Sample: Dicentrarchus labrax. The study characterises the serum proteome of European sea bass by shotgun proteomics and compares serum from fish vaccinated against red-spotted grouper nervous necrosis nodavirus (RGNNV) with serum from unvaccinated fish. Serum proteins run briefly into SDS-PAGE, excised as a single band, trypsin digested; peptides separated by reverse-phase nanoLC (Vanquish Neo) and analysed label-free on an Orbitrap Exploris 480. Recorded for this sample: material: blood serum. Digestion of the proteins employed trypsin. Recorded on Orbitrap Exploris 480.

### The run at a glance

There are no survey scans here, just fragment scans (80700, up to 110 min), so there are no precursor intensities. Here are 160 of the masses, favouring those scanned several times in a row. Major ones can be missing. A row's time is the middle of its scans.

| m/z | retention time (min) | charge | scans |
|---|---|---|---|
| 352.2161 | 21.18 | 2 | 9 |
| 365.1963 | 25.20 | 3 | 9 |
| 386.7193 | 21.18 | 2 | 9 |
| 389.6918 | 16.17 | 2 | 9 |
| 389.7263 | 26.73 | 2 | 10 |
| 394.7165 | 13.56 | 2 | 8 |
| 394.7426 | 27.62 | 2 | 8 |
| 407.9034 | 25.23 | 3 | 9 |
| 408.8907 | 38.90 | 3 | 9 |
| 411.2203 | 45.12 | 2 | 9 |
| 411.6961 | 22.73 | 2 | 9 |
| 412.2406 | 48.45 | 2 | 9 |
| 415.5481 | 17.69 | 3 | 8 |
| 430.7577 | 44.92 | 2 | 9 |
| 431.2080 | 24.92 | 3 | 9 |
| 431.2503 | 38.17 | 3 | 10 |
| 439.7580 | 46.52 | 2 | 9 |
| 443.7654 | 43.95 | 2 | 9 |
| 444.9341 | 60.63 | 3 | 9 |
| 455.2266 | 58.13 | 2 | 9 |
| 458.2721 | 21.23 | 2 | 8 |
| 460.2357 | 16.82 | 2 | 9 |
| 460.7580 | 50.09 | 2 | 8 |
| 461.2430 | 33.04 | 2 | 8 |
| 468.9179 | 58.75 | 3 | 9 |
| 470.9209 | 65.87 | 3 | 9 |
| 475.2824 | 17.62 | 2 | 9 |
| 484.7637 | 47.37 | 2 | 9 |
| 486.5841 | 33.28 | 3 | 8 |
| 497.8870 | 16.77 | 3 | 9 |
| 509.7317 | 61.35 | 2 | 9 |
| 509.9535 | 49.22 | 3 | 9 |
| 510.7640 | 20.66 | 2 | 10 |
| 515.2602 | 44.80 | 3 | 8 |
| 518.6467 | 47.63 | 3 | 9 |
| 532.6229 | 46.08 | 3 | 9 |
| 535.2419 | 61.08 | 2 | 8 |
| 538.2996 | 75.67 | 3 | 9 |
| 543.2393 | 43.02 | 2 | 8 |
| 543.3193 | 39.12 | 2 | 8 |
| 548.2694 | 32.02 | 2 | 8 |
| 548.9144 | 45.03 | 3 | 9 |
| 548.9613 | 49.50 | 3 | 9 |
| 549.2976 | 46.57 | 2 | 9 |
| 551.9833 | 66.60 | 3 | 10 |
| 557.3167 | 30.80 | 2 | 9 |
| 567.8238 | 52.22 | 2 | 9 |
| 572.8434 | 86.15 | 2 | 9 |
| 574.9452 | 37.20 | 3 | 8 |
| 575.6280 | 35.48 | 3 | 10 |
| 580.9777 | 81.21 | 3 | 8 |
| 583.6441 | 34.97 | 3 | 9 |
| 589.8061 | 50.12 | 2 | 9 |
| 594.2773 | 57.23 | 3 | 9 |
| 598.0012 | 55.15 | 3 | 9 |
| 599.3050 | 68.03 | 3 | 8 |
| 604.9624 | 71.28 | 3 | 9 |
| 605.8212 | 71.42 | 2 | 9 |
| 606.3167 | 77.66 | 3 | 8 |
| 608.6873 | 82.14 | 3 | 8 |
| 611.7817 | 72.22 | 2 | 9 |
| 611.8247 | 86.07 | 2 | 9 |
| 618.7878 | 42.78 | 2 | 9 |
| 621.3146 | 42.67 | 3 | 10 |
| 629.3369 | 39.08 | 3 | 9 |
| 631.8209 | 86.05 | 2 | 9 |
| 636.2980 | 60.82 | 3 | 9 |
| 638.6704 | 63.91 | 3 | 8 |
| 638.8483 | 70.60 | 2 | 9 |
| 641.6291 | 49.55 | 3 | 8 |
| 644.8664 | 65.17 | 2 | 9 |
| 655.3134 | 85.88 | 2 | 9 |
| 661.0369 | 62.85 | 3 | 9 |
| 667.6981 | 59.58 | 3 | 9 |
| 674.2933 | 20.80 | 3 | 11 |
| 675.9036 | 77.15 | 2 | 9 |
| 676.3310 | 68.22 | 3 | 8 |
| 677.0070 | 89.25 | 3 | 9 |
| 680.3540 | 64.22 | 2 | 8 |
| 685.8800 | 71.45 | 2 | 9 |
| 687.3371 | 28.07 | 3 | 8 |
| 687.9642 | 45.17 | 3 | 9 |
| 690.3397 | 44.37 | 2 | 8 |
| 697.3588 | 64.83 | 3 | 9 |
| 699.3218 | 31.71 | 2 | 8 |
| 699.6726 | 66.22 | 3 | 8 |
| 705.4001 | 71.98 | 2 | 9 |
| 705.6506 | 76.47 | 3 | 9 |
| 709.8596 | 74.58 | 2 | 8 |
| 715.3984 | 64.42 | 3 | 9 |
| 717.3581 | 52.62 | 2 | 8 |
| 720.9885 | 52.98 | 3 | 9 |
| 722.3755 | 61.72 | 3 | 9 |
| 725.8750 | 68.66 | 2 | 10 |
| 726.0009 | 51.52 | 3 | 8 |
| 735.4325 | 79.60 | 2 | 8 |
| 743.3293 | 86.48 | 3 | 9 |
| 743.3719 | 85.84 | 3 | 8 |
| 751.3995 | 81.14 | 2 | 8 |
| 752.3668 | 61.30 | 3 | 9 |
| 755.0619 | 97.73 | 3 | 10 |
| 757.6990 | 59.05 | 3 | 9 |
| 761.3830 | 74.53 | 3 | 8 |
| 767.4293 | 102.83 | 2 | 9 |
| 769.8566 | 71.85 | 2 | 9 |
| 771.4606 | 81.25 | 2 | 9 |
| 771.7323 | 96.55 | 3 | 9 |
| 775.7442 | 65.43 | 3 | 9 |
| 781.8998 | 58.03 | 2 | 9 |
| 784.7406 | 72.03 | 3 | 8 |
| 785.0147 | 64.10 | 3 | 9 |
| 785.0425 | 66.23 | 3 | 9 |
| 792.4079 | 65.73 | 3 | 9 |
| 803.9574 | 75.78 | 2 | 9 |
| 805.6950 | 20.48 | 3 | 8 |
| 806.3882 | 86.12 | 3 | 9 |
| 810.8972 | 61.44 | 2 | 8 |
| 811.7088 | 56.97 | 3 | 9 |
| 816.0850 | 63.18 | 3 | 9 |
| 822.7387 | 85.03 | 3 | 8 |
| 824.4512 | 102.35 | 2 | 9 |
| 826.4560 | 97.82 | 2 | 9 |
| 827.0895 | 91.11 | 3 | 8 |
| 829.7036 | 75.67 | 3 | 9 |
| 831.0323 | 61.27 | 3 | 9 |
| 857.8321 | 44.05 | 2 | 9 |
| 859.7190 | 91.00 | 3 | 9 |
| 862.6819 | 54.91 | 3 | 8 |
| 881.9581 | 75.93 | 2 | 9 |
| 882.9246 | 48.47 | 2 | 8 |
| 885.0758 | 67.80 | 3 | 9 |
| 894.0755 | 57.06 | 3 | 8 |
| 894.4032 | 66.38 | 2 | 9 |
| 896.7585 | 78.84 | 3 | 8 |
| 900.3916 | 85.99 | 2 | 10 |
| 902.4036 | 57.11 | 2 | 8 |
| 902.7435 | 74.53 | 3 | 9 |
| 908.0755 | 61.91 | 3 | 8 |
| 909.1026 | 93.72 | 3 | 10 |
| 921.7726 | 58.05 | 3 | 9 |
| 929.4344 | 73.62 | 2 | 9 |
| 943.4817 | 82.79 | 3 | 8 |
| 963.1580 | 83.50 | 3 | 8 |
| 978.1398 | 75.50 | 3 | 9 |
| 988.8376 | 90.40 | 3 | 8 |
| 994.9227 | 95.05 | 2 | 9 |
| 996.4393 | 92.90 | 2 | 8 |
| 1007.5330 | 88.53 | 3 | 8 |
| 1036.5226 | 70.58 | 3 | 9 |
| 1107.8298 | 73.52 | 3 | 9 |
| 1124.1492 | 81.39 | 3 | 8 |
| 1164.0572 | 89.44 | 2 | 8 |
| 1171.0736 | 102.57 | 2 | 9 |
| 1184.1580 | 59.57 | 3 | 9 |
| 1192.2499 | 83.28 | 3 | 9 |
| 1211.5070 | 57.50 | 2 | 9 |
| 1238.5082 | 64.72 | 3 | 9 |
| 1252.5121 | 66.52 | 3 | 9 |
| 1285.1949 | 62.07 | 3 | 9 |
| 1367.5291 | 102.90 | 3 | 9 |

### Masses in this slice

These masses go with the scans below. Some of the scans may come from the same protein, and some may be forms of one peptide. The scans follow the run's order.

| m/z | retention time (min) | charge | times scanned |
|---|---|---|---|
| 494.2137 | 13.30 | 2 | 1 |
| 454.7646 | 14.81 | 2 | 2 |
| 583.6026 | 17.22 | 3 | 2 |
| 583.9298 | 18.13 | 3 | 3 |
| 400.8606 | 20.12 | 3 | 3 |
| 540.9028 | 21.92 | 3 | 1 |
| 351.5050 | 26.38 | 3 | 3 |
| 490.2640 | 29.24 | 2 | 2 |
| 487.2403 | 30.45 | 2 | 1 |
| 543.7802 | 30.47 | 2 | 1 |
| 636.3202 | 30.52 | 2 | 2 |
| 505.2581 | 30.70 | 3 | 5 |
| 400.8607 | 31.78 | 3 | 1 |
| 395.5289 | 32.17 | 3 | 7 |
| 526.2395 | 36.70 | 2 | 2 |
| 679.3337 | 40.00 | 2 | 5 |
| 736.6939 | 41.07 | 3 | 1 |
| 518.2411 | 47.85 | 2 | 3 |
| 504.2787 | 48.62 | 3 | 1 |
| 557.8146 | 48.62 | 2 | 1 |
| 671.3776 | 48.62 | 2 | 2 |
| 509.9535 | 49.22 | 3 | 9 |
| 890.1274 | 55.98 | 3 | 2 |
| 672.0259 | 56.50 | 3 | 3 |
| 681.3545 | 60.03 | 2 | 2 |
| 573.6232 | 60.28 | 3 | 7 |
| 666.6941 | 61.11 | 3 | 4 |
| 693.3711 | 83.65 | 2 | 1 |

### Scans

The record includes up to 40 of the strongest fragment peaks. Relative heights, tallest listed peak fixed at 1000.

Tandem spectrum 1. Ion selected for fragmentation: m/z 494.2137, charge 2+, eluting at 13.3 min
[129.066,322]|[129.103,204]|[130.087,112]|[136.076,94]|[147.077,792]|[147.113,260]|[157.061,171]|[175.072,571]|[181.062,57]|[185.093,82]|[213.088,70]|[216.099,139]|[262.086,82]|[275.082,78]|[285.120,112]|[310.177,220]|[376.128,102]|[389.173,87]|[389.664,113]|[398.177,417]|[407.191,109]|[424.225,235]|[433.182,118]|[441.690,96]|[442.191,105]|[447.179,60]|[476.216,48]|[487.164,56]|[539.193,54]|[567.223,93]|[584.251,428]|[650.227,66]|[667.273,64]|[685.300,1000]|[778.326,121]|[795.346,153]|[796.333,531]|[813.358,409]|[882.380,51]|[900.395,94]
Ions assigned: 129.10: y1-H2O; 130.09: y1-NH3; 136.08: immonium Y; 147.08: a2; 147.11: y1; 157.06: b2-H2O; 175.07: b2; 216.10: int. SQ; 262.09: int. TC(cam); 275.08: int. C(cam)N; 285.12: b3-H2O; 310.18: y2; 376.13: int. TC(cam)N; 398.18: y6-H2O 2+; 407.19: y3-NH3; 441.69: y7-H2O 2+; 442.19: y7-H2O 2+ isotope; 539.19: int. TC(cam)NY; 567.22: y4-NH3; 584.25: y4; 685.30: y5; 795.35: y6-H2O; 796.33: y6-NH3; 813.36: y6; 882.38: y7-H2O; 900.40: y7
Matches:
1. SSQTC(cam)NYK (prob. 99%)
From: Vitellogenin domain-containing protein (apobb.1, A0A8C4GX89)

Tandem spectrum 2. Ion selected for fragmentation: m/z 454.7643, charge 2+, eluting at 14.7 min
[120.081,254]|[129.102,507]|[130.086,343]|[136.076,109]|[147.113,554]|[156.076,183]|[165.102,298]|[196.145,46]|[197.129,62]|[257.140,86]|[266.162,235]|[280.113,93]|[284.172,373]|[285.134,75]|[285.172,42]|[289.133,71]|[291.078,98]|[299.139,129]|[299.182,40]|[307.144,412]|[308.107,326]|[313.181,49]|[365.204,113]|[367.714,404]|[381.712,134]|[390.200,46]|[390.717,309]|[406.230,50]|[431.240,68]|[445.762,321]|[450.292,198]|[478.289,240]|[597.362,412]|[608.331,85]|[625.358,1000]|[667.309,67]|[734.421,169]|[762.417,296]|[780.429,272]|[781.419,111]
Ions assigned: 120.08: immonium F; 129.10: y1-H2O; 130.09: y1-NH3; 147.11: y1; 257.14: int. FH-CO; 266.16: y2-H2O; 284.17: y2; 285.13: int. FH; 313.18: b5 2+; 365.20: b3; 381.71: b6 2+; 431.24: y3; 445.76: parent-H2O 2+; 450.29: a4; 478.29: b4; 597.36: a5; 608.33: b5-NH3; 625.36: b5; 734.42: a6; 762.42: b6
Matches:
1. RAHLFHK (prob. 98%)
From: Vitellogenin domain-containing protein (apobb.1, A0A8C4GX89)

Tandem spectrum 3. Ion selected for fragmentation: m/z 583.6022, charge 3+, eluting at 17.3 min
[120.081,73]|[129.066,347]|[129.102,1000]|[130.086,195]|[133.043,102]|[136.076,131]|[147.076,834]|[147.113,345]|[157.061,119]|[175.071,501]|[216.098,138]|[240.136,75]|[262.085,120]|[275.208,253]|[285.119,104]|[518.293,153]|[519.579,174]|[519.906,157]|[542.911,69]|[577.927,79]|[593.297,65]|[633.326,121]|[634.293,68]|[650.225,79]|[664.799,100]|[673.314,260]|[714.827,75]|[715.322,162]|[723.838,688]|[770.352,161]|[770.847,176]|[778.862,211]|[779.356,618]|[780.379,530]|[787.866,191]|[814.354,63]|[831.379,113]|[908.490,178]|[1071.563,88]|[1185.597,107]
Ions assigned: 120.08: immonium F; 129.10: y1-H2O; 130.09: y1-NH3; 133.04: immonium C(cam); 136.08: immonium Y; 147.08: a2; 147.11: y1; 157.06: b2-H2O; 175.07: b2; 216.10: int. SQ; 262.09: int. TC(cam); 275.21: y2; 285.12: b3-H2O; 518.29: y4; 577.93: parent-NH3 3+; 593.30: y9 2+; 633.33: y5; 664.80: y10-NH3 2+; 673.31: y10 2+; 714.83: y11-H2O 2+; 715.32: y11-NH3 2+; 723.84: y11 2+; 778.86: y12-H2O 2+; 779.36: y12-NH3 2+; 780.38: y6; 787.87: y12 2+; 831.38: y13 2+; 908.49: y7; 1185.60: y9
Matches:
1. SSQTC(cam)NYKFDNEKK (prob. 99%)
From: Vitellogenin domain-containing protein (apobb.1, A0A8C4GX89)

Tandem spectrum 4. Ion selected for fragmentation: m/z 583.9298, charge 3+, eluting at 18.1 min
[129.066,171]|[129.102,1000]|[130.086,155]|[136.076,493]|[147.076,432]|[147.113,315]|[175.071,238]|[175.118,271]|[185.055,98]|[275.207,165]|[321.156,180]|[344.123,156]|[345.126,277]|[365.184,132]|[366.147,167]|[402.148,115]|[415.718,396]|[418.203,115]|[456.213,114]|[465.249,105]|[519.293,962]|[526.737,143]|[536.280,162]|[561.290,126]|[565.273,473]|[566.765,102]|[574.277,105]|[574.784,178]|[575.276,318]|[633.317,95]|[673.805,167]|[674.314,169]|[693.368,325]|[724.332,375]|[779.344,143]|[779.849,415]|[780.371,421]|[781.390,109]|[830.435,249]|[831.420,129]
Compared with scan 3, this peptide measures about 0.98 Da heavier. Recurring here: scan 3's b2, y1, y2 and y5. Shifted by that mass, divided by the ion's charge: scan 3's y10 2+ to 673.81, y11 2+ to 724.33.
Ions assigned: 129.10: y1-H2O; 130.09: y1-NH3; 136.08: immonium Y; 147.08: a2; 147.11: y1; 175.07: b2; 275.21: y2; 536.28: y8 2+; 633.32: y5; 673.81: y10 2+; 724.33: y11 2+; 779.85: y12-NH3 2+
Matches:
1. SSQTC(cam)N(deam)YKFDNEKK (prob. 95%)
From: Vitellogenin domain-containing protein (apobb.1, A0A8C4GX89)

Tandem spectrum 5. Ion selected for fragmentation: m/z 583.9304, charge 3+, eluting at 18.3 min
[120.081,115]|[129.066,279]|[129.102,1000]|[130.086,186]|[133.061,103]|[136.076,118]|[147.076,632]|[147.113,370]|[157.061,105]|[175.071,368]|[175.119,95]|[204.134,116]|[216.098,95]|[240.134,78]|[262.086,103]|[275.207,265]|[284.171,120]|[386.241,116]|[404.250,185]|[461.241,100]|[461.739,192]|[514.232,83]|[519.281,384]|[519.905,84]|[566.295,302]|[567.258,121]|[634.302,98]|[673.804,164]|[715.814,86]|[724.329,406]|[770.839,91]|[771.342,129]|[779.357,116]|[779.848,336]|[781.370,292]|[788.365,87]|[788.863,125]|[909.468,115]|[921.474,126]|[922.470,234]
The same precursor as scan 4 and at about the same time. A modification may sit on another residue here, which would move the fragments between the two sites. Recurring here: that scan's b2, y1, y2, y10 2+ and y11 2+.
Ions assigned: 120.08: immonium F; 129.10: y1-H2O; 130.09: y1-NH3; 136.08: immonium Y; 147.08: a2; 147.11: y1; 157.06: b2-H2O; 175.07: b2; 216.10: int. SQ; 262.09: int. TC(cam); 275.21: y2; 386.24: y3-H2O; 404.25: y3; 519.28: y4; 634.30: y5; 673.80: y10 2+; 715.81: y11-NH3 2+; 724.33: y11 2+; 779.36: y12-H2O 2+; 779.85: y12-NH3 2+; 781.37: y6; 788.37: y12 2+; 788.86: y12 2+ isotope; 909.47: y7
Matches:
1. SSQTC(cam)NYKFDN(deam)EKK (prob. 99%)
From: Vitellogenin domain-containing protein (apobb.1, A0A8C4GX89)

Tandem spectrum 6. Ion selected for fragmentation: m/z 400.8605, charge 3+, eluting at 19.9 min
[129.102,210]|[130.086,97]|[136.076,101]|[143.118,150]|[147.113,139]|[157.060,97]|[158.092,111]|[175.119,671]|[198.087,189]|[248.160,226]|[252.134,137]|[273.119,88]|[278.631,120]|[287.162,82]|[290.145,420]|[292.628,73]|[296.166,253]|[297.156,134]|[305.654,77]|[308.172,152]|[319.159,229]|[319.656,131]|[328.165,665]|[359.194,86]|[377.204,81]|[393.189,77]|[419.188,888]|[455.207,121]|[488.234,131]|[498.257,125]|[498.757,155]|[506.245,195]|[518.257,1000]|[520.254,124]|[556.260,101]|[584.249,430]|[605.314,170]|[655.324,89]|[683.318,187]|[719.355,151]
Ions assigned: 143.12: a2; 158.09: y1-NH3; 175.12: y1; 273.12: y2-NH3; 290.15: y2; 292.63: b5 2+; 308.17: b3; 419.19: y3; 455.21: b4; 518.26: y4; 520.25: b5-CH4SO; 584.25: b5; 655.32: a6; 683.32: b6
Matches:
1. GLHM(ox)EVVEDR (prob. 99%)
From: Vitellogenin domain-containing protein (apobb.1, A0A8C4GX89)

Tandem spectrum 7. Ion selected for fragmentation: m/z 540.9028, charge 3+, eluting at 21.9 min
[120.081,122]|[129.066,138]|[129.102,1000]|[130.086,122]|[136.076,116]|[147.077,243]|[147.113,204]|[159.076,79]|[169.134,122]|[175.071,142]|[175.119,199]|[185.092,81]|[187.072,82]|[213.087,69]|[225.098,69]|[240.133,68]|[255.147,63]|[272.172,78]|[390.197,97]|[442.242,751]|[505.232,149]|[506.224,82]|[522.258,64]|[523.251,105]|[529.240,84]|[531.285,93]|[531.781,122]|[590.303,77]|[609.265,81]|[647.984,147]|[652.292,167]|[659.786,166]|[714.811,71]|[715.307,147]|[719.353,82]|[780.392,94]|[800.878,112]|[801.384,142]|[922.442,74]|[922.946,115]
Compared with scan 3, this peptide measures about 128.10 Da lighter. Shared peaks include that scan's b2 and y1. Shifted by that mass, divided by the ion's charge: that scan's y4 to 390.20 (y3 here), y5 to 505.23 (y4 here), y6 to 652.29 (y5 here), y7 to 780.39 (y6 here), y10 2+ to 609.27 (y9 2+ here).
Ions assigned: 120.08: immonium F; 129.10: y1-H2O; 130.09: y1-NH3; 136.08: immonium Y; 147.08: a2; 147.11: y1; 175.07: b2; 390.20: y3; 505.23: y4; 609.27: y9 2+; 652.29: y5; 659.79: y10 2+; 714.81: y11-H2O 2+; 715.31: y11-NH3 2+; 780.39: y6
Matches:
1. SSQTC(cam)NYKFDNEK (prob. 99%)
From: Vitellogenin domain-containing protein (apobb.1, A0A8C4GX89)

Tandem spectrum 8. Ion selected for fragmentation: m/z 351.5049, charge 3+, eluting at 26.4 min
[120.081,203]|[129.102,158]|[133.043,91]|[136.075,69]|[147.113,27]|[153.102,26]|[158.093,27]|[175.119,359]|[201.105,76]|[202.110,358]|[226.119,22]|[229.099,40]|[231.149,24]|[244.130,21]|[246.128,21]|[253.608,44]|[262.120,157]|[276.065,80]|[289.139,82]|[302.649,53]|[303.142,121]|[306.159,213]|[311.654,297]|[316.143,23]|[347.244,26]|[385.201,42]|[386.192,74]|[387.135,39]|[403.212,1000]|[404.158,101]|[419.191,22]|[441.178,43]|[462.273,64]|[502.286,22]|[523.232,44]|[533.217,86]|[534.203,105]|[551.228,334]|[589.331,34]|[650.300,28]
Ions assigned: 120.08: immonium F; 133.04: a1; 158.09: y1-NH3; 175.12: y1; 201.11: int. PM-CO; 202.11: y3 2+; 229.10: int. PM; 244.13: int. DK; 276.07: b2; 306.16: y2; 385.20: y3-H2O; 387.14: b3-NH3; 403.21: y3; 404.16: b3; 523.23: a4; 533.22: b4-H2O; 534.20: b4-NH3; 551.23: b4; 650.30: b5
Matches:
1. C(cam)DKFVPMR (prob. 99%)
From: Vitellogenin domain-containing protein (apobb.1, A0A8C4GX89)

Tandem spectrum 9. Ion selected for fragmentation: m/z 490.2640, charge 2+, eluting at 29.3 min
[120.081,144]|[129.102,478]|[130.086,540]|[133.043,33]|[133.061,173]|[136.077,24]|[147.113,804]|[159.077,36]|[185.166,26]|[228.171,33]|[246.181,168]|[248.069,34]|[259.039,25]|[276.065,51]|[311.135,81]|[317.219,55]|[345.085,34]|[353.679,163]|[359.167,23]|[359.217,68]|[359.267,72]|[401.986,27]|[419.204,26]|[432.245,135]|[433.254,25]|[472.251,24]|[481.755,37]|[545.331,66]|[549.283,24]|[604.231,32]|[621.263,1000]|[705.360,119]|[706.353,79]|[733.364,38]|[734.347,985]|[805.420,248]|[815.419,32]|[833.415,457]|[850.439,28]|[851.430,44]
Ions assigned: 120.08: immonium F; 129.10: y1-H2O; 130.09: y1-NH3; 147.11: y1; 228.17: y2-H2O; 246.18: y2; 311.14: b5 2+; 359.17: b6-NH3 2+; 359.22: y6 2+; 359.27: y3; 419.20: b3; 472.25: int. RSDI; 481.76: parent-NH3 2+; 604.23: b5-NH3; 621.26: b5; 706.35: a6; 734.35: b6; 805.42: a7; 833.42: b7
Matches:
1. FDRSDIVK (prob. 98%)
From: Vitellogenin domain-containing protein (apobb.1, A0A8C4GX89)

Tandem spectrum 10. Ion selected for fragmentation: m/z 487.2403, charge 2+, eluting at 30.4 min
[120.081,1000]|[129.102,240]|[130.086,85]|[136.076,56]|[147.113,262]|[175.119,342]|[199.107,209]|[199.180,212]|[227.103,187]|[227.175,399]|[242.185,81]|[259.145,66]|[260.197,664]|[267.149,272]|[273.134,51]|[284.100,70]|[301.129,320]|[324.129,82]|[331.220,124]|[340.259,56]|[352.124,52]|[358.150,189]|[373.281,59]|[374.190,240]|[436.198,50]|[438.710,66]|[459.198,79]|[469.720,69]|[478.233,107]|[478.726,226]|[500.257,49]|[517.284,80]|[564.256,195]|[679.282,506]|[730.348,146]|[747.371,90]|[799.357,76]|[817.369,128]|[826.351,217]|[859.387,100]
Ions assigned: 175.12: y1; 199.11: a2; 227.10: b2; 259.15: y4 2+; 331.22: y2; 374.19: y6 2+; 438.71: y7 2+; 478.23: parent-H2O 2+; 478.73: parent-NH3 2+; 500.26: y4-NH3; 517.28: y4; 730.35: y6-NH3; 747.37: y6; 799.36: b7; 859.39: y7-NH3
Matches:
1. PETEGERR (prob. 99%)
From: Vitellogenin domain-containing protein (apobb.1, A0A8C4GX89)

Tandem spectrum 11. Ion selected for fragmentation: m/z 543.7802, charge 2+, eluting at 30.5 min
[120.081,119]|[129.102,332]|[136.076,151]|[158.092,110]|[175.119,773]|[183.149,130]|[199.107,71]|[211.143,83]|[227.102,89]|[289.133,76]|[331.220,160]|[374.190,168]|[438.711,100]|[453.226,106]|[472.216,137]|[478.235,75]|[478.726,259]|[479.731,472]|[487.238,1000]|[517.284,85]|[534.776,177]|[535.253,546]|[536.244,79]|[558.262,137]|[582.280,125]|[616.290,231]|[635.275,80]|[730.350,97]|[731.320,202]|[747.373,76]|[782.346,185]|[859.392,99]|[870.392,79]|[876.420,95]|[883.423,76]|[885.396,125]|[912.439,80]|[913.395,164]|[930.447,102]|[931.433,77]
Against scan 10, this peptide measures about 113.08 Da heavier. The peaks in common include that scan's y1, y2, y4, y6, y6 2+ and y7 2+. Moved by the same mass: that scan's b7 to 912.44 (b8 here).
Ions assigned: 158.09: y1-NH3; 175.12: y1; 183.15: a2; 199.11: int. PE-CO; 211.14: b2; 227.10: int. PE; 331.22: y2; 374.19: y6 2+; 438.71: y7 2+; 472.22: int. EGER; 478.24: y8-H2O 2+; 478.73: y8-NH3 2+; 487.24: y8 2+; 517.28: y4; 534.78: parent-H2O 2+; 730.35: y6-NH3; 747.37: y6; 859.39: y7-NH3; 876.42: y7; 912.44: b8
Matches:
1. LPETEGERR (prob. 99%)
From: Vitellogenin domain-containing protein (apobb.1, A0A8C4GX89)

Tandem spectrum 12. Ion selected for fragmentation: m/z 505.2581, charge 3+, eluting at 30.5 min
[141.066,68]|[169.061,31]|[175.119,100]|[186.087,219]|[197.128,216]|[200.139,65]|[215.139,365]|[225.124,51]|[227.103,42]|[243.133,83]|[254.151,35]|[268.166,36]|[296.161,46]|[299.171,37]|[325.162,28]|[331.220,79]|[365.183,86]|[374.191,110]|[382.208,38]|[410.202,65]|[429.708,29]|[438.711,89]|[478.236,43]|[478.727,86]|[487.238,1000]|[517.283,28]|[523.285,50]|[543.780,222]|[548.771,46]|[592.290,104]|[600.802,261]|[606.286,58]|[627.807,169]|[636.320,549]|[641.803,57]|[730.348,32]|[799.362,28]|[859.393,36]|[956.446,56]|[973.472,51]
Relative to scan 11, the neutral mass is about 427.21 Da heavier. The peaks in common include scan 11's y1, y2, y4, y6 2+, y7 2+ and y8 2+.
Ions assigned: 175.12: y1; 186.09: int. AN; 215.14: a2; 225.12: b2-H2O; 227.10: int. PE; 243.13: b2; 296.16: b3-H2O; 299.17: int. LAN; 331.22: y2; 365.18: y6-H2O 2+; 374.19: y6 2+; 410.20: b4-H2O; 429.71: y7-H2O 2+; 438.71: y7 2+; 478.24: y8-H2O 2+; 478.73: y8-NH3 2+; 487.24: y8 2+; 517.28: y4; 523.29: b5-H2O; 543.78: y9 2+; 592.29: y10-NH3 2+; 600.80: y10 2+; 627.81: y11-NH3 2+; 636.32: y11 2+; 730.35: y6-NH3; 859.39: y7-NH3; 956.45: y8-NH3; 973.47: y8
Matches:
1. ELANLPETEGERR (prob. 99%)
From: Vitellogenin domain-containing protein (apobb.1, A0A8C4GX89)

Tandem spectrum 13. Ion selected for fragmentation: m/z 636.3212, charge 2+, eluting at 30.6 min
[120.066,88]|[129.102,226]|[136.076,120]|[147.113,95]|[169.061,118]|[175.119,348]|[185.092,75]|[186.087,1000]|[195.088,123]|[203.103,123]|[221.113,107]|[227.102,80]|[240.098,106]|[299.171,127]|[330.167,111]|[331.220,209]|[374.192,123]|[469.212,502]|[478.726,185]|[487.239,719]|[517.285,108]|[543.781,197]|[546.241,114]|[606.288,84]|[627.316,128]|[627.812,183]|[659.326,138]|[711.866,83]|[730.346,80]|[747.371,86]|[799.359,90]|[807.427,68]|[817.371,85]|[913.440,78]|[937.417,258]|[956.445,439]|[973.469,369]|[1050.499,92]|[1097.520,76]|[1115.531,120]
Relative to scan 11, the neutral mass is about 185.08 Da heavier. The peaks in common include that scan's y1, y2, y4, y6, y6 2+ and y8 2+. Moved by the same mass: that scan's b8 to 1097.52 (b10 here).
Ions assigned: 169.06: b2-NH3; 175.12: y1; 186.09: b2; 227.10: int. PE; 299.17: b3; 331.22: y2; 374.19: y6 2+; 478.73: y8-NH3 2+; 487.24: y8 2+; 517.29: y4; 543.78: y9 2+; 627.32: parent-H2O 2+; 627.81: parent-NH3 2+; 730.35: y6-NH3; 747.37: y6; 956.45: y8-NH3; 973.47: y8; 1097.52: b10
Matches:
1. ANLPETEGERR (prob. 99%)
From: Vitellogenin domain-containing protein (apobb.1, A0A8C4GX89)

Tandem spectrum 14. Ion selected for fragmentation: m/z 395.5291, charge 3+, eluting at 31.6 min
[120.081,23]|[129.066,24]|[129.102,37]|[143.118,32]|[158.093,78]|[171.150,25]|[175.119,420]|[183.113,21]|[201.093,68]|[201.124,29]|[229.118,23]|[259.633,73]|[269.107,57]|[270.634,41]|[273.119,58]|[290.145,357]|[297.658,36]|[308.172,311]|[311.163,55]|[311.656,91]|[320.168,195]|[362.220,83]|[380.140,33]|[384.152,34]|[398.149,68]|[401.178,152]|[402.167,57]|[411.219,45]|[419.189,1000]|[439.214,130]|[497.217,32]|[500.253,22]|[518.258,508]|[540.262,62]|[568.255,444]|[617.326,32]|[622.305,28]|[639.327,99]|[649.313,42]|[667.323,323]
Compared with scan 6, this peptide measures about 15.99 Da lighter. Shared peaks include that scan's b3, y1, y2, y3 and y4. Shifted by that mass: scan 6's b4 to 439.21, b5 to 568.26, b6 to 667.32.
Ions assigned: 143.12: a2; 158.09: y1-NH3; 175.12: y1; 201.09: y3-H2O 2+; 201.12: int. EV-CO; 229.12: int. EV; 259.63: y4 2+; 269.11: int. HM; 273.12: y2-NH3; 290.15: y2; 308.17: b3; 380.14: int. HME-H2O; 398.15: int. HME; 401.18: y3-H2O; 402.17: y3-NH3; 411.22: a4; 419.19: y3; 439.21: b4; 497.22: int. HMEV; 518.26: y4; 540.26: a5; 568.26: b5; 617.33: y5; 639.33: a6; 649.31: b6-H2O; 667.32: b6
Matches:
1. GLHMEVVEDR (prob. 99%)
From: Vitellogenin domain-containing protein (apobb.1, A0A8C4GX89)

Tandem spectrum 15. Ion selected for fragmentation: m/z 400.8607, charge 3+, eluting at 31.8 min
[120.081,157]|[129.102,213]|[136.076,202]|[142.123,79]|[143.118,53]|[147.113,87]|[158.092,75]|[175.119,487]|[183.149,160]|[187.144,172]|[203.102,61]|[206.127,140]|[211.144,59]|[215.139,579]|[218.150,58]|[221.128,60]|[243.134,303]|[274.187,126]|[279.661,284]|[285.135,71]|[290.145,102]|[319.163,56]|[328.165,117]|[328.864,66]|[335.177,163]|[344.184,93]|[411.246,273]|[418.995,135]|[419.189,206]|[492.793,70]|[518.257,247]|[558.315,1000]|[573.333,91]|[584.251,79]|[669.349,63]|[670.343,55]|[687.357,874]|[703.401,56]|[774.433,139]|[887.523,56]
The same precursor as scan 6, but 12 min later. The peaks in common include scan 6's b5, y1, y2, y3 and y4.
Ions assigned: 143.12: a2; 158.09: y1-NH3; 175.12: y1; 290.15: y2; 419.19: y3; 518.26: y4; 584.25: b5
Matches:
1. GLHM(ox)EVVEDR (prob. 99%)
From: Vitellogenin domain-containing protein (apobb.1, A0A8C4GX89)

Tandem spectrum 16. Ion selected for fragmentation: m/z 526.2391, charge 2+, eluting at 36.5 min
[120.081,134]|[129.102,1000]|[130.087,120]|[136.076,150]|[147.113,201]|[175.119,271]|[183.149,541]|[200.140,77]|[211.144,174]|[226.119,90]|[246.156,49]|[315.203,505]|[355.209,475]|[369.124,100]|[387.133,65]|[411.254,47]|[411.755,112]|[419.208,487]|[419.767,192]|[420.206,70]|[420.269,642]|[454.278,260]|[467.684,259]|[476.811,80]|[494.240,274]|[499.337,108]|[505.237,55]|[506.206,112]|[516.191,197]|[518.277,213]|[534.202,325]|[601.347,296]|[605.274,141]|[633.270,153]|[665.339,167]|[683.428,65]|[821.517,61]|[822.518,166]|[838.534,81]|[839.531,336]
Ions assigned: 120.08: immonium F; 175.12: y1; 355.21: y3-CH4SO; 369.12: b3-H2O; 387.13: b3; 419.21: y3; 454.28: y4-CH4SO; 494.24: parent-CH4SO 2+; 506.21: a4; 516.19: b4-H2O; 518.28: y4; 534.20: b4; 601.35: y5-CH4SO; 605.27: a5; 633.27: b5; 665.34: y5
Matches:
1. C(pyrocam)DKFVPM(ox)R (prob. 60%)
From: Vitellogenin domain-containing protein (apobb.1, A0A8C4GX89), if the peptide is right

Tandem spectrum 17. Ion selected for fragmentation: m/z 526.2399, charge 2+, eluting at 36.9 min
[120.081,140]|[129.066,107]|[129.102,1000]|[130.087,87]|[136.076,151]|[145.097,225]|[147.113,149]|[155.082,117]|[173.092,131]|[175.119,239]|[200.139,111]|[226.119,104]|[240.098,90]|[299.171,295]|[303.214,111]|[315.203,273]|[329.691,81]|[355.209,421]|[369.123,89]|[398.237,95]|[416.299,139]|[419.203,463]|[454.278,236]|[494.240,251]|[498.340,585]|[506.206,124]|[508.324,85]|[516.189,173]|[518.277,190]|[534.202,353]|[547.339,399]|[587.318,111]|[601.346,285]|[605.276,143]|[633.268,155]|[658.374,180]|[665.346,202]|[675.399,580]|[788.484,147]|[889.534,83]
Ions assigned: 120.08: immonium F; 175.12: y1; 355.21: y3-CH4SO; 369.12: b3-H2O; 419.20: y3; 454.28: y4-CH4SO; 494.24: parent-CH4SO 2+; 506.21: a4; 516.19: b4-H2O; 518.28: y4; 534.20: b4; 601.35: y5-CH4SO; 605.28: a5; 633.27: b5; 665.35: y5
Matches:
1. C(pyrocam)DKFVPM(ox)R (prob. 50%)
From: Vitellogenin domain-containing protein (apobb.1, A0A8C4GX89), if the peptide is right

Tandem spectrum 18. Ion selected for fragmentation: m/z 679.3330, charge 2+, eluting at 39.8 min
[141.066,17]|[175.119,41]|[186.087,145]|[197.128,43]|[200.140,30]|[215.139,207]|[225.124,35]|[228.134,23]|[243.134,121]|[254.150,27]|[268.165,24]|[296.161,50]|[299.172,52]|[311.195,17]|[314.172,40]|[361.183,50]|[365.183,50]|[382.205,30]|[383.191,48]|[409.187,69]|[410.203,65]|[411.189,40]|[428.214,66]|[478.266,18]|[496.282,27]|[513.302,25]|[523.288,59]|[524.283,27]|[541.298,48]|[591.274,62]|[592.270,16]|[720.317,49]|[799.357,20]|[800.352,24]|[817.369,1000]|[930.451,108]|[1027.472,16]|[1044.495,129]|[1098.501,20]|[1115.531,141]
Compared with scan 12, this peptide measures about 156.10 Da lighter. Shared peaks include scan 12's b2 and y1. Moved by the same mass, divided by the ion's charge: scan 12's y4 to 361.18 (y3 here), y8 to 817.37 (y7 here), y8 2+ to 409.19 (y7 2+ here).
Ions assigned: 175.12: y1; 186.09: int. AN; 200.14: int. NL-CO; 215.14: a2; 225.12: b2-H2O; 228.13: int. NL; 243.13: b2; 296.16: b3-H2O; 299.17: int. LAN; 314.17: b3; 361.18: y3; 409.19: y7 2+; 410.20: b4-H2O; 411.19: b4-NH3; 428.21: b4; 513.30: a5; 523.29: b5-H2O; 541.30: b5; 591.27: y5; 720.32: y6; 799.36: y7-H2O; 817.37: y7; 930.45: y8; 1027.47: y9-NH3; 1044.50: y9; 1098.50: y10-NH3; 1115.53: y10
Matches:
1. ELANLPETEGER (prob. 99%)
From: Vitellogenin domain-containing protein (apobb.1, A0A8C4GX89)

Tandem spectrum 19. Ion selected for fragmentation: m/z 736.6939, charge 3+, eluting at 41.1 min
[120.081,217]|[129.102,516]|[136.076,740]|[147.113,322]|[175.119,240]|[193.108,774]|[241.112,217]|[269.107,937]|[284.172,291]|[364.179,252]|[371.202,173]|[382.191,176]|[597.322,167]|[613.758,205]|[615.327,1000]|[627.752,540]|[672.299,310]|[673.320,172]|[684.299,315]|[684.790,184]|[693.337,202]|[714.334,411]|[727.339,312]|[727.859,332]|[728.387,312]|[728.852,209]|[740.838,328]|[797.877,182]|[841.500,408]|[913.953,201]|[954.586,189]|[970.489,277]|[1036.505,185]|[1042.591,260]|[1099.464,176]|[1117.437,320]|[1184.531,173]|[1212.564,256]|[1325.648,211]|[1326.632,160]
Ions assigned: 120.08: immonium F; 129.10: y1-H2O; 147.11: y1; 241.11: a2; 269.11: b2; 284.17: y2; 364.18: b3-H2O; 371.20: y3; 382.19: b3; 597.32: y5-H2O; 615.33: y5; 627.75: b11 2+; 684.30: b12 2+; 740.84: b13 2+; 841.50: y7; 913.95: y16 2+; 954.59: y8; 970.49: y17 2+; 1117.44: b10
Matches:
1. HMISGSC(cam)TENHILIPFSHK (prob. 99%)
From: Vitellogenin domain-containing protein (apobb.1, A0A8C4GX89)

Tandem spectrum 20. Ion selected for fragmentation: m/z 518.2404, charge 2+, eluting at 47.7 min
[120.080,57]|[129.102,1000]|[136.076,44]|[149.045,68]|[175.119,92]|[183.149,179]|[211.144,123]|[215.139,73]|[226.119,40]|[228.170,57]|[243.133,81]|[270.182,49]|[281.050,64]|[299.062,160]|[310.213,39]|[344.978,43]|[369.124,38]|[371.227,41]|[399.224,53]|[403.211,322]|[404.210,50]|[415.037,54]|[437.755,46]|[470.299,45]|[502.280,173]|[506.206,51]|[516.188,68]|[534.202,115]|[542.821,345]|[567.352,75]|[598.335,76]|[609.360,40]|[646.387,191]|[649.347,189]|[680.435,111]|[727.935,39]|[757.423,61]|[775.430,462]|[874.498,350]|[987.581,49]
Compared with scan 8, this peptide measures about 17.03 Da lighter. Shared peaks include scan 8's y1 and y3. Moved by the same mass: scan 8's b4 to 534.20.
Ions assigned: 120.08: immonium F; 175.12: y1; 243.13: y4-NH3 2+; 369.12: b3-H2O; 403.21: y3; 502.28: y4; 506.21: a4; 516.19: b4-H2O; 534.20: b4; 649.35: y5
Matches:
1. C(pyrocam)DKFVPMR (prob. 70%)
From: Vitellogenin domain-containing protein (apobb.1, A0A8C4GX89), if the peptide is right

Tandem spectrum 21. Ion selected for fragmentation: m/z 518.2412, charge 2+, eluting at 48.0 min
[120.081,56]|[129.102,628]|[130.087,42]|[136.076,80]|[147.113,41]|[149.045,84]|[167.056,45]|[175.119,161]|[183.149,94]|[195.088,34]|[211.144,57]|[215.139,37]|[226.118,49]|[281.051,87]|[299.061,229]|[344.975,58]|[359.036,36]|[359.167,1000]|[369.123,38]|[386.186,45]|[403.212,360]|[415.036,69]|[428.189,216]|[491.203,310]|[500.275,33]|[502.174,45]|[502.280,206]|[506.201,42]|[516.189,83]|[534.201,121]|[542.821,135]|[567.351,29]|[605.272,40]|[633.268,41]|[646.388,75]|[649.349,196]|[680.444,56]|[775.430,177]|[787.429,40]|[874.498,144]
Against scan 8, the neutral mass is about 17.03 Da lighter. The peaks in common include that scan's y1 and y3. Moved by the same mass: scan 8's b4 to 534.20, b5 to 633.27.
Ions assigned: 120.08: immonium F; 175.12: y1; 369.12: b3-H2O; 386.19: y3-NH3; 403.21: y3; 502.28: y4; 516.19: b4-H2O; 534.20: b4; 605.27: a5; 633.27: b5; 649.35: y5
Matches:
1. C(pyrocam)DKFVPMR (prob. 70%)
From: Vitellogenin domain-containing protein (apobb.1, A0A8C4GX89), if the peptide is right

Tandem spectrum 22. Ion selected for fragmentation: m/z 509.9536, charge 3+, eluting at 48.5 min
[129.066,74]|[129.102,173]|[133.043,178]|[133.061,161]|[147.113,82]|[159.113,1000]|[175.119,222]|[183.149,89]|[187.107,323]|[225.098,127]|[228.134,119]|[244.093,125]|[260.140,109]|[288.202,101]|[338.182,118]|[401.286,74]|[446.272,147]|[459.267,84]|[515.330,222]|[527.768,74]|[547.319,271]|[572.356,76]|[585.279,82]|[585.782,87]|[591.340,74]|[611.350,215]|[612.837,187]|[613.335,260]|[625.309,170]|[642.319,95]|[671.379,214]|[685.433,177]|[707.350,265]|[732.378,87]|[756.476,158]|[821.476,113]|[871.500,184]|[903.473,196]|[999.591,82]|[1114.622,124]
Ions assigned: 129.07: int. AG; 159.11: a2; 175.12: y1; 187.11: b2; 228.13: int. VQ; 244.09: int. QD; 288.20: y2; 401.29: y3; 515.33: y4; 612.84: y11-H2O 2+; 613.34: y11-NH3 2+; 671.38: y12 2+; 685.43: y6; 756.48: y7; 871.50: y8; 999.59: y9; 1114.62: y10
Matches:
1. SVVQDKDAGLNLLR (prob. 99%)
From: Vitellogenin domain-containing protein (apobb.1, A0A8C4GX89)
Likely interfering peptide: TWSHLPVC(cam)TSALR, 3+, precursor 509.93. Ions: 446.27: y4; 547.32: y5; 625.31: b5; 707.35: y6; 903.47: y8

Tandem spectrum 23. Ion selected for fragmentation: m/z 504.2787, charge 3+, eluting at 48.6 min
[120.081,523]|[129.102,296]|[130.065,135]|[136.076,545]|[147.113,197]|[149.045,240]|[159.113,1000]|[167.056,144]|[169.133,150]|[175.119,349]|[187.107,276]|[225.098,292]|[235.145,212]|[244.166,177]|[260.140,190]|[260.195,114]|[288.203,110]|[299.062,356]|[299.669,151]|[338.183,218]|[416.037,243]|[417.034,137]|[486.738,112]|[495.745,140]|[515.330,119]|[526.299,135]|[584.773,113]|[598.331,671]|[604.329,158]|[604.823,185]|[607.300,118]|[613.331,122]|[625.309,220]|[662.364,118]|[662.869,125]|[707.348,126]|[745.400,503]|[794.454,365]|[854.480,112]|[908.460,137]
Ions assigned: no assignments
Matches: no reliable match

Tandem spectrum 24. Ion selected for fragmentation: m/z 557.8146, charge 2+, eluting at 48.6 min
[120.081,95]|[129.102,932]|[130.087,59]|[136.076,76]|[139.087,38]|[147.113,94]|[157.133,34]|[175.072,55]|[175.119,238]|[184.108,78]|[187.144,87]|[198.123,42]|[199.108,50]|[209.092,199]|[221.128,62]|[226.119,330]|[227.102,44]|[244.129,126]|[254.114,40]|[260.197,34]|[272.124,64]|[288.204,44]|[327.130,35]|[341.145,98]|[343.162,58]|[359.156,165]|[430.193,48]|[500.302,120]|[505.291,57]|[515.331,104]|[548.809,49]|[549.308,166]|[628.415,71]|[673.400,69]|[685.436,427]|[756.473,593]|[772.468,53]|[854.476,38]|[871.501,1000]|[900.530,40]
Relative to scan 22, the neutral mass is about 413.22 Da lighter. Recurring here: scan 22's y1, y2, y4, y6, y7 and y8.
Ions assigned: 175.12: y1; 226.12: b2-H2O; 227.10: b2-NH3; 244.13: b2; 288.20: y2; 341.15: b3-H2O; 359.16: b3; 430.19: b4; 500.30: y9 2+; 515.33: y4; 548.81: parent-H2O 2+; 628.42: y5; 685.44: y6; 756.47: y7; 854.48: y8-NH3; 871.50: y8
Matches:
1. DKDAGLNLLR (prob. 99%)
From: Vitellogenin domain-containing protein (apobb.1, A0A8C4GX89)

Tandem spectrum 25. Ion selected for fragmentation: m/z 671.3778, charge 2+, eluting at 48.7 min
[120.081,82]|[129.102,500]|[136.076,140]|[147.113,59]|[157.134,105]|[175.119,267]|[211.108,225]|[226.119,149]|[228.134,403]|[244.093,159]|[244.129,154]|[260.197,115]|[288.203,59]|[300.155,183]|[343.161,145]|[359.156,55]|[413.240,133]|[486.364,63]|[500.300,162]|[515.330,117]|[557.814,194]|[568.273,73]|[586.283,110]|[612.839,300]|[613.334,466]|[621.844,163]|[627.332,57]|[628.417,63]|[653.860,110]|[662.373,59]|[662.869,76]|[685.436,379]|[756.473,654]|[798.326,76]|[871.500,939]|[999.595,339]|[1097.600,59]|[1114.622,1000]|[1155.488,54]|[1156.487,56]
Against scan 22, this peptide measures about 186.10 Da lighter. Recurring here: that scan's y1, y2, y4, y6, y7, y8, y9 and y10.
Ions assigned: 175.12: y1; 211.11: b2-NH3; 228.13: b2; 244.09: int. QD; 244.13: int. DK; 288.20: y2; 343.16: b3; 359.16: int. DKD; 500.30: y9 2+; 515.33: y4; 557.81: y10 2+; 568.27: b5-H2O; 586.28: b5; 612.84: y11-H2O 2+; 613.33: y11-NH3 2+; 621.84: y11 2+; 628.42: y5; 662.37: parent-H2O 2+; 662.87: parent-NH3 2+; 685.44: y6; 756.47: y7; 871.50: y8; 999.60: y9; 1097.60: y10-NH3; 1114.62: y10
Matches:
1. VQDKDAGLNLLR (prob. 99%)
From: Vitellogenin domain-containing protein (apobb.1, A0A8C4GX89)

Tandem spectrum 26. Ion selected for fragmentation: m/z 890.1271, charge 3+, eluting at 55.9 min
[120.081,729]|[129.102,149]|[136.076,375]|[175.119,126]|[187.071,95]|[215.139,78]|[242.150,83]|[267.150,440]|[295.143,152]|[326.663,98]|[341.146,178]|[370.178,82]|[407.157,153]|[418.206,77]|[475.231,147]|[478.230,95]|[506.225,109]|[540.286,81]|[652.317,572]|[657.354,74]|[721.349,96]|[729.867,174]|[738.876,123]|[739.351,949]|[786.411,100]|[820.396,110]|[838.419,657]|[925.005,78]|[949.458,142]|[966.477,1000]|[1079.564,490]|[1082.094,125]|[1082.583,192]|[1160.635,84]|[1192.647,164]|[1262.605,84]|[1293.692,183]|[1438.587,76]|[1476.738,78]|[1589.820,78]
Ions assigned: 136.08: immonium Y; 175.12: y1; 187.07: b2; 215.14: int. LT; 242.15: int. IQ; 326.66: y5 2+; 370.18: y6 2+; 407.16: b4; 418.21: y3; 475.23: y8-NH3 2+; 478.23: a5; 506.23: b5; 540.29: y9 2+; 652.32: y5; 729.87: b14-H2O 2+; 738.88: b14 2+; 739.35: y6; 786.41: b15-H2O 2+; 838.42: y7; 925.01: y16 2+; 949.46: y8-NH3; 966.48: y8; 1079.56: y9; 1192.65: y10; 1262.61: b12; 1293.69: y11; 1476.74: b14; 1589.82: b15
Matches:
1. GEYGVTNVGKQELTLIQVSPHNER (prob. 99%)
From: Vitellogenin domain-containing protein (apobb.1, A0A8C4GX89)

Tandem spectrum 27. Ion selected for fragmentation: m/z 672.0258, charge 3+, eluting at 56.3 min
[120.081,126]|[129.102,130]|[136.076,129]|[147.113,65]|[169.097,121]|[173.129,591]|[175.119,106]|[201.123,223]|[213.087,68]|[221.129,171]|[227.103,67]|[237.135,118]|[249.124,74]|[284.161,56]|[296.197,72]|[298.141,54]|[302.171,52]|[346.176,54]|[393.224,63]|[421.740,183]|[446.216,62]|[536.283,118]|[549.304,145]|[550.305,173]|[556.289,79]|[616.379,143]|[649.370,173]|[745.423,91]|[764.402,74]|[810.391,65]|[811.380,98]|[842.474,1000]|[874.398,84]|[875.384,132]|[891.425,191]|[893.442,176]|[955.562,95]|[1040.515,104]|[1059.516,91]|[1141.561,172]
Ions assigned: 175.12: y1; 298.14: int. PEA; 421.74: y8 2+; 446.22: b8 2+; 616.38: y6; 745.42: y7; 842.47: y8; 874.40: b8-NH3; 891.43: b8; 955.56: y9; 1059.52: b10
Matches:
1. GM(ox)KTETLNPAIPEALAVSR (prob. 90%)
From: Vitellogenin domain-containing protein (apobb.1, A0A8C4GX89)
Likely interfering peptide: VHLDAITSDNAGNM(ox)YAFR, 3+, precursor 670.98. Ions: 237.14: b2; 393.22: y3; 536.28: b5; 556.29: y4; 649.37: b6

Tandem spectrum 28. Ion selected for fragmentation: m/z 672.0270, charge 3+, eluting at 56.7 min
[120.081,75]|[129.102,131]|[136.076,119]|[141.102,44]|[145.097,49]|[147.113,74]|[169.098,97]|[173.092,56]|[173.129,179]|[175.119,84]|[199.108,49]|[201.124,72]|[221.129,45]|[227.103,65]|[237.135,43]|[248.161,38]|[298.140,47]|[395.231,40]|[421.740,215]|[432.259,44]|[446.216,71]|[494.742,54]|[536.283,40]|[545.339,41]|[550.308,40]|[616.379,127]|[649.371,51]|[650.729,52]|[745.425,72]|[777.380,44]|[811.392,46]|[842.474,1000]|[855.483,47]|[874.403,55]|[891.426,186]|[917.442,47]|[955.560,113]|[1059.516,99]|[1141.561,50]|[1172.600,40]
The same precursor as scan 27 and at about the same time. Recurring here: scan 27's b8 2+, b10, y1, y6, y7, y8, y8 2+ and y9.
Ions assigned: 141.10: int. PA-CO; 169.10: int. PA; 175.12: y1; 199.11: int. PE-CO; 227.10: int. PE; 298.14: int. PEA; 421.74: y8 2+; 432.26: y4; 446.22: b8 2+; 494.74: b9 2+; 545.34: y5; 616.38: y6; 745.43: y7; 777.38: b7; 842.47: y8; 874.40: b8-NH3; 891.43: b8; 955.56: y9; 1059.52: b10; 1172.60: b11
Matches:
1. GM(ox)KTETLNPAIPEALAVSR (prob. 99%)
From: Vitellogenin domain-containing protein (apobb.1, A0A8C4GX89)

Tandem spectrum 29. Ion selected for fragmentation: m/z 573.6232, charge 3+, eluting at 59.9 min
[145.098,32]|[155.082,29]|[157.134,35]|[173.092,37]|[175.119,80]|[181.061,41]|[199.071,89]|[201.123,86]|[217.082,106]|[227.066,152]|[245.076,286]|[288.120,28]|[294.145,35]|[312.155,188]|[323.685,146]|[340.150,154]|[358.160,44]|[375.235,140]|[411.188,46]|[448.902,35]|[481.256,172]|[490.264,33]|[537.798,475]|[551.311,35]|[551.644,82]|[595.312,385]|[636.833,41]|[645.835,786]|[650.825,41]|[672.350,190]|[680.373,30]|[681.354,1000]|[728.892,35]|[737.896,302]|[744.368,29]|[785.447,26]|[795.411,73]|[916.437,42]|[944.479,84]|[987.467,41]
Ions assigned: 145.10: int. AT-CO; 155.08: int. AT-H2O; 173.09: int. AT; 175.12: y1; 201.12: int. IS; 217.08: a2; 227.07: b2-H2O; 245.08: b2; 288.12: int. ATD; 323.69: y5 2+; 340.15: b3-H2O; 358.16: b3; 375.24: y3; 411.19: b4-H2O; 481.26: y8 2+; 490.26: y4; 537.80: y9 2+; 595.31: y10 2+; 636.83: y11-H2O 2+; 645.84: y11 2+; 672.35: y12-H2O 2+; 681.35: y12 2+; 728.89: y13-H2O 2+; 737.90: y13 2+; 744.37: y6-NH3; 795.41: y14 2+; 944.48: y8-NH3
Matches:
1. EDIATDISLDRDLSR (prob. 99%)
From: Vitellogenin domain-containing protein (apobb.1, A0A8C4GX89)

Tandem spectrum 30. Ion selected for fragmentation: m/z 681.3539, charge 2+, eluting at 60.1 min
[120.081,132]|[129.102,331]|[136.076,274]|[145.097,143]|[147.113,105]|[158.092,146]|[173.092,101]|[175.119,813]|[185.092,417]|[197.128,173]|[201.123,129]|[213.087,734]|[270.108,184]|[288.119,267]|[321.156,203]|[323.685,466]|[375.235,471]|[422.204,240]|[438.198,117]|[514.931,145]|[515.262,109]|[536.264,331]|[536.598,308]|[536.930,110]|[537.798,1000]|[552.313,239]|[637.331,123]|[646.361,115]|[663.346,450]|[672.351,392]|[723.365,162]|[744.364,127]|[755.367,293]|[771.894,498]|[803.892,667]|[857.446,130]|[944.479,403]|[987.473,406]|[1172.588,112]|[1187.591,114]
Against scan 29, the neutral mass is about 357.15 Da lighter. Shared peaks include scan 29's y1, y3 and y9 2+.
Ions assigned: 145.10: a2; 158.09: y1-NH3; 173.09: b2; 175.12: y1; 201.12: int. IS; 270.11: b3-H2O; 288.12: b3; 375.24: y3; 537.80: y9 2+; 646.36: y5; 672.35: parent-H2O 2+; 744.36: y6-NH3; 857.45: y7-NH3; 944.48: y8-NH3; 987.47: b9; 1172.59: y10-NH3; 1187.59: b11
Matches:
1. ATDISLDRDLSR (prob. 90%)
From: Vitellogenin domain-containing protein (apobb.1, A0A8C4GX89)

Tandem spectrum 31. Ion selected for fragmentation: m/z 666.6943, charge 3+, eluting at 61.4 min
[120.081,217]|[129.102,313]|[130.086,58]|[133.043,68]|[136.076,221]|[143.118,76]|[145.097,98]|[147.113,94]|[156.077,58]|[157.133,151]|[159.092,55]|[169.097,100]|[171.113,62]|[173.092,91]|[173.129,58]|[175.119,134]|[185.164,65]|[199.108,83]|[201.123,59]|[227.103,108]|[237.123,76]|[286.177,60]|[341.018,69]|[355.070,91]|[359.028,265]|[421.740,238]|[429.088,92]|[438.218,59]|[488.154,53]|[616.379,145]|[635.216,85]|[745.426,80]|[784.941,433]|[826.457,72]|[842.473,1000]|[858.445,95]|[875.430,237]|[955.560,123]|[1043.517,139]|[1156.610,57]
Compared with scan 27, this peptide measures about 15.99 Da lighter. The peaks in common include scan 27's y1, y6, y7, y8, y8 2+ and y9. Shifted by that mass, divided by the ion's charge: that scan's b8 to 875.43, b8 2+ to 438.22, b10 to 1043.52.
Ions assigned: 175.12: y1; 421.74: y8 2+; 438.22: b8 2+; 616.38: y6; 745.43: y7; 842.47: y8; 875.43: b8; 955.56: y9; 1043.52: b10; 1156.61: b11
Matches:
1. GMKTETLNPAIPEALAVSR (prob. 90%)
From: Vitellogenin domain-containing protein (apobb.1, A0A8C4GX89)

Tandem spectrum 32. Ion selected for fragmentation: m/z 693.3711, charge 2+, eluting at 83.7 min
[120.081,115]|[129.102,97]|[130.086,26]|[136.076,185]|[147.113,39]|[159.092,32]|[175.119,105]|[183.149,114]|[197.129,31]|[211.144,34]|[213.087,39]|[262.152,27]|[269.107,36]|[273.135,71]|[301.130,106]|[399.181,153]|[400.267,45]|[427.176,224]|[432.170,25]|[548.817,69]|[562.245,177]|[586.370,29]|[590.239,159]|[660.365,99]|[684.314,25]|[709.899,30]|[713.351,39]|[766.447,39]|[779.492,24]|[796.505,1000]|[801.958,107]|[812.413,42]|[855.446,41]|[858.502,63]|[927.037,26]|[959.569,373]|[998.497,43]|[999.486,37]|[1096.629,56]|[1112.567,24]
Ions assigned: 136.08: immonium Y; 175.12: y1; 183.15: int. PL-CO; 211.14: int. PL; 269.11: int. MH; 273.14: int. HY-CO; 301.13: int. HY; 399.18: a4; 427.18: b4; 432.17: int. MHY; 548.82: y9 2+; 562.25: a5; 586.37: y5; 590.24: b5; 796.51: y7; 959.57: y8; 1096.63: y9; 1112.57: b10
Matches:
1. TGMHYPLAQLVR (prob. 99%)
From: Vitellogenin domain-containing protein (apobb.1, A0A8C4GX89)

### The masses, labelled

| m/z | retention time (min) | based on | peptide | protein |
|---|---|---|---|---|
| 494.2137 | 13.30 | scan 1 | SSQTC(cam)NYK | apobb.1 |
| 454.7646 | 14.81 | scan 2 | RAHLFHK | apobb.1 |
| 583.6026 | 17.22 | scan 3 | SSQTC(cam)NYKFDNEKK | apobb.1 |
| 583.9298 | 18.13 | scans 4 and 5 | SSQTC(cam)NYKFDN(deam)EKK | apobb.1 |
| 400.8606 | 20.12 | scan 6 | GLHM(ox)EVVEDR | apobb.1 |
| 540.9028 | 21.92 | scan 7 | SSQTC(cam)NYKFDNEK | apobb.1 |
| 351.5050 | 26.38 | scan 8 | C(cam)DKFVPMR | apobb.1 |
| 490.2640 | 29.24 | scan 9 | FDRSDIVK | apobb.1 |
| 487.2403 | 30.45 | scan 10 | PETEGERR | apobb.1 |
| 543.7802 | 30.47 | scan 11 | LPETEGERR | apobb.1 |
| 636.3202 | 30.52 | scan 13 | ANLPETEGERR | apobb.1 |
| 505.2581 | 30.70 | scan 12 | ELANLPETEGERR | apobb.1 |
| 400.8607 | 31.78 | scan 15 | GLHM(ox)EVVEDR | apobb.1 |
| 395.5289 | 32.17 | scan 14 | GLHMEVVEDR | apobb.1 |
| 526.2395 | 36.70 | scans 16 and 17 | C(pyrocam)DKFVPM(ox)R (uncertain) | apobb.1, if the peptide is right |
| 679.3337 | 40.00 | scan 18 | ELANLPETEGER | apobb.1 |
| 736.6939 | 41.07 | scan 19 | HMISGSC(cam)TENHILIPFSHK | apobb.1 |
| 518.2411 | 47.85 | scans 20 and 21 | C(pyrocam)DKFVPMR (uncertain) | apobb.1, if the peptide is right |
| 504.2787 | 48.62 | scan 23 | unassigned | - |
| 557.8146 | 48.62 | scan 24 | DKDAGLNLLR | apobb.1 |
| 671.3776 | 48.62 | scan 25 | VQDKDAGLNLLR | apobb.1 |
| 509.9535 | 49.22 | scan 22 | SVVQDKDAGLNLLR | apobb.1 |
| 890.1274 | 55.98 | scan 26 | GEYGVTNVGKQELTLIQVSPHNER | apobb.1 |
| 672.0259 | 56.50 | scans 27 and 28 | GM(ox)KTETLNPAIPEALAVSR | apobb.1 |
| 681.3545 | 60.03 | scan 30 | ATDISLDRDLSR | apobb.1 |
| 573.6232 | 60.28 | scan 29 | EDIATDISLDRDLSR | apobb.1 |
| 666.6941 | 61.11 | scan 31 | GMKTETLNPAIPEALAVSR | apobb.1 |
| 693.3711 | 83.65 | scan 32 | TGMHYPLAQLVR | apobb.1 |

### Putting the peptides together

- Scans 1, 2, 3, 4, 5, 6, 7, 8, 9, 10, 11, 12, 13, 14, 15, 18, 19, 22, 24, 25, 26, 27, 28, 29, 30, 31 and 32: 21 peptides of Vitellogenin domain-containing protein (apobb.1, A0A8C4GX89). These scans cover residues 182-204, 214-282, 284-334 and 341-359 of its 3807 residues. Scans 16, 17, 20 and 21 may belong here too.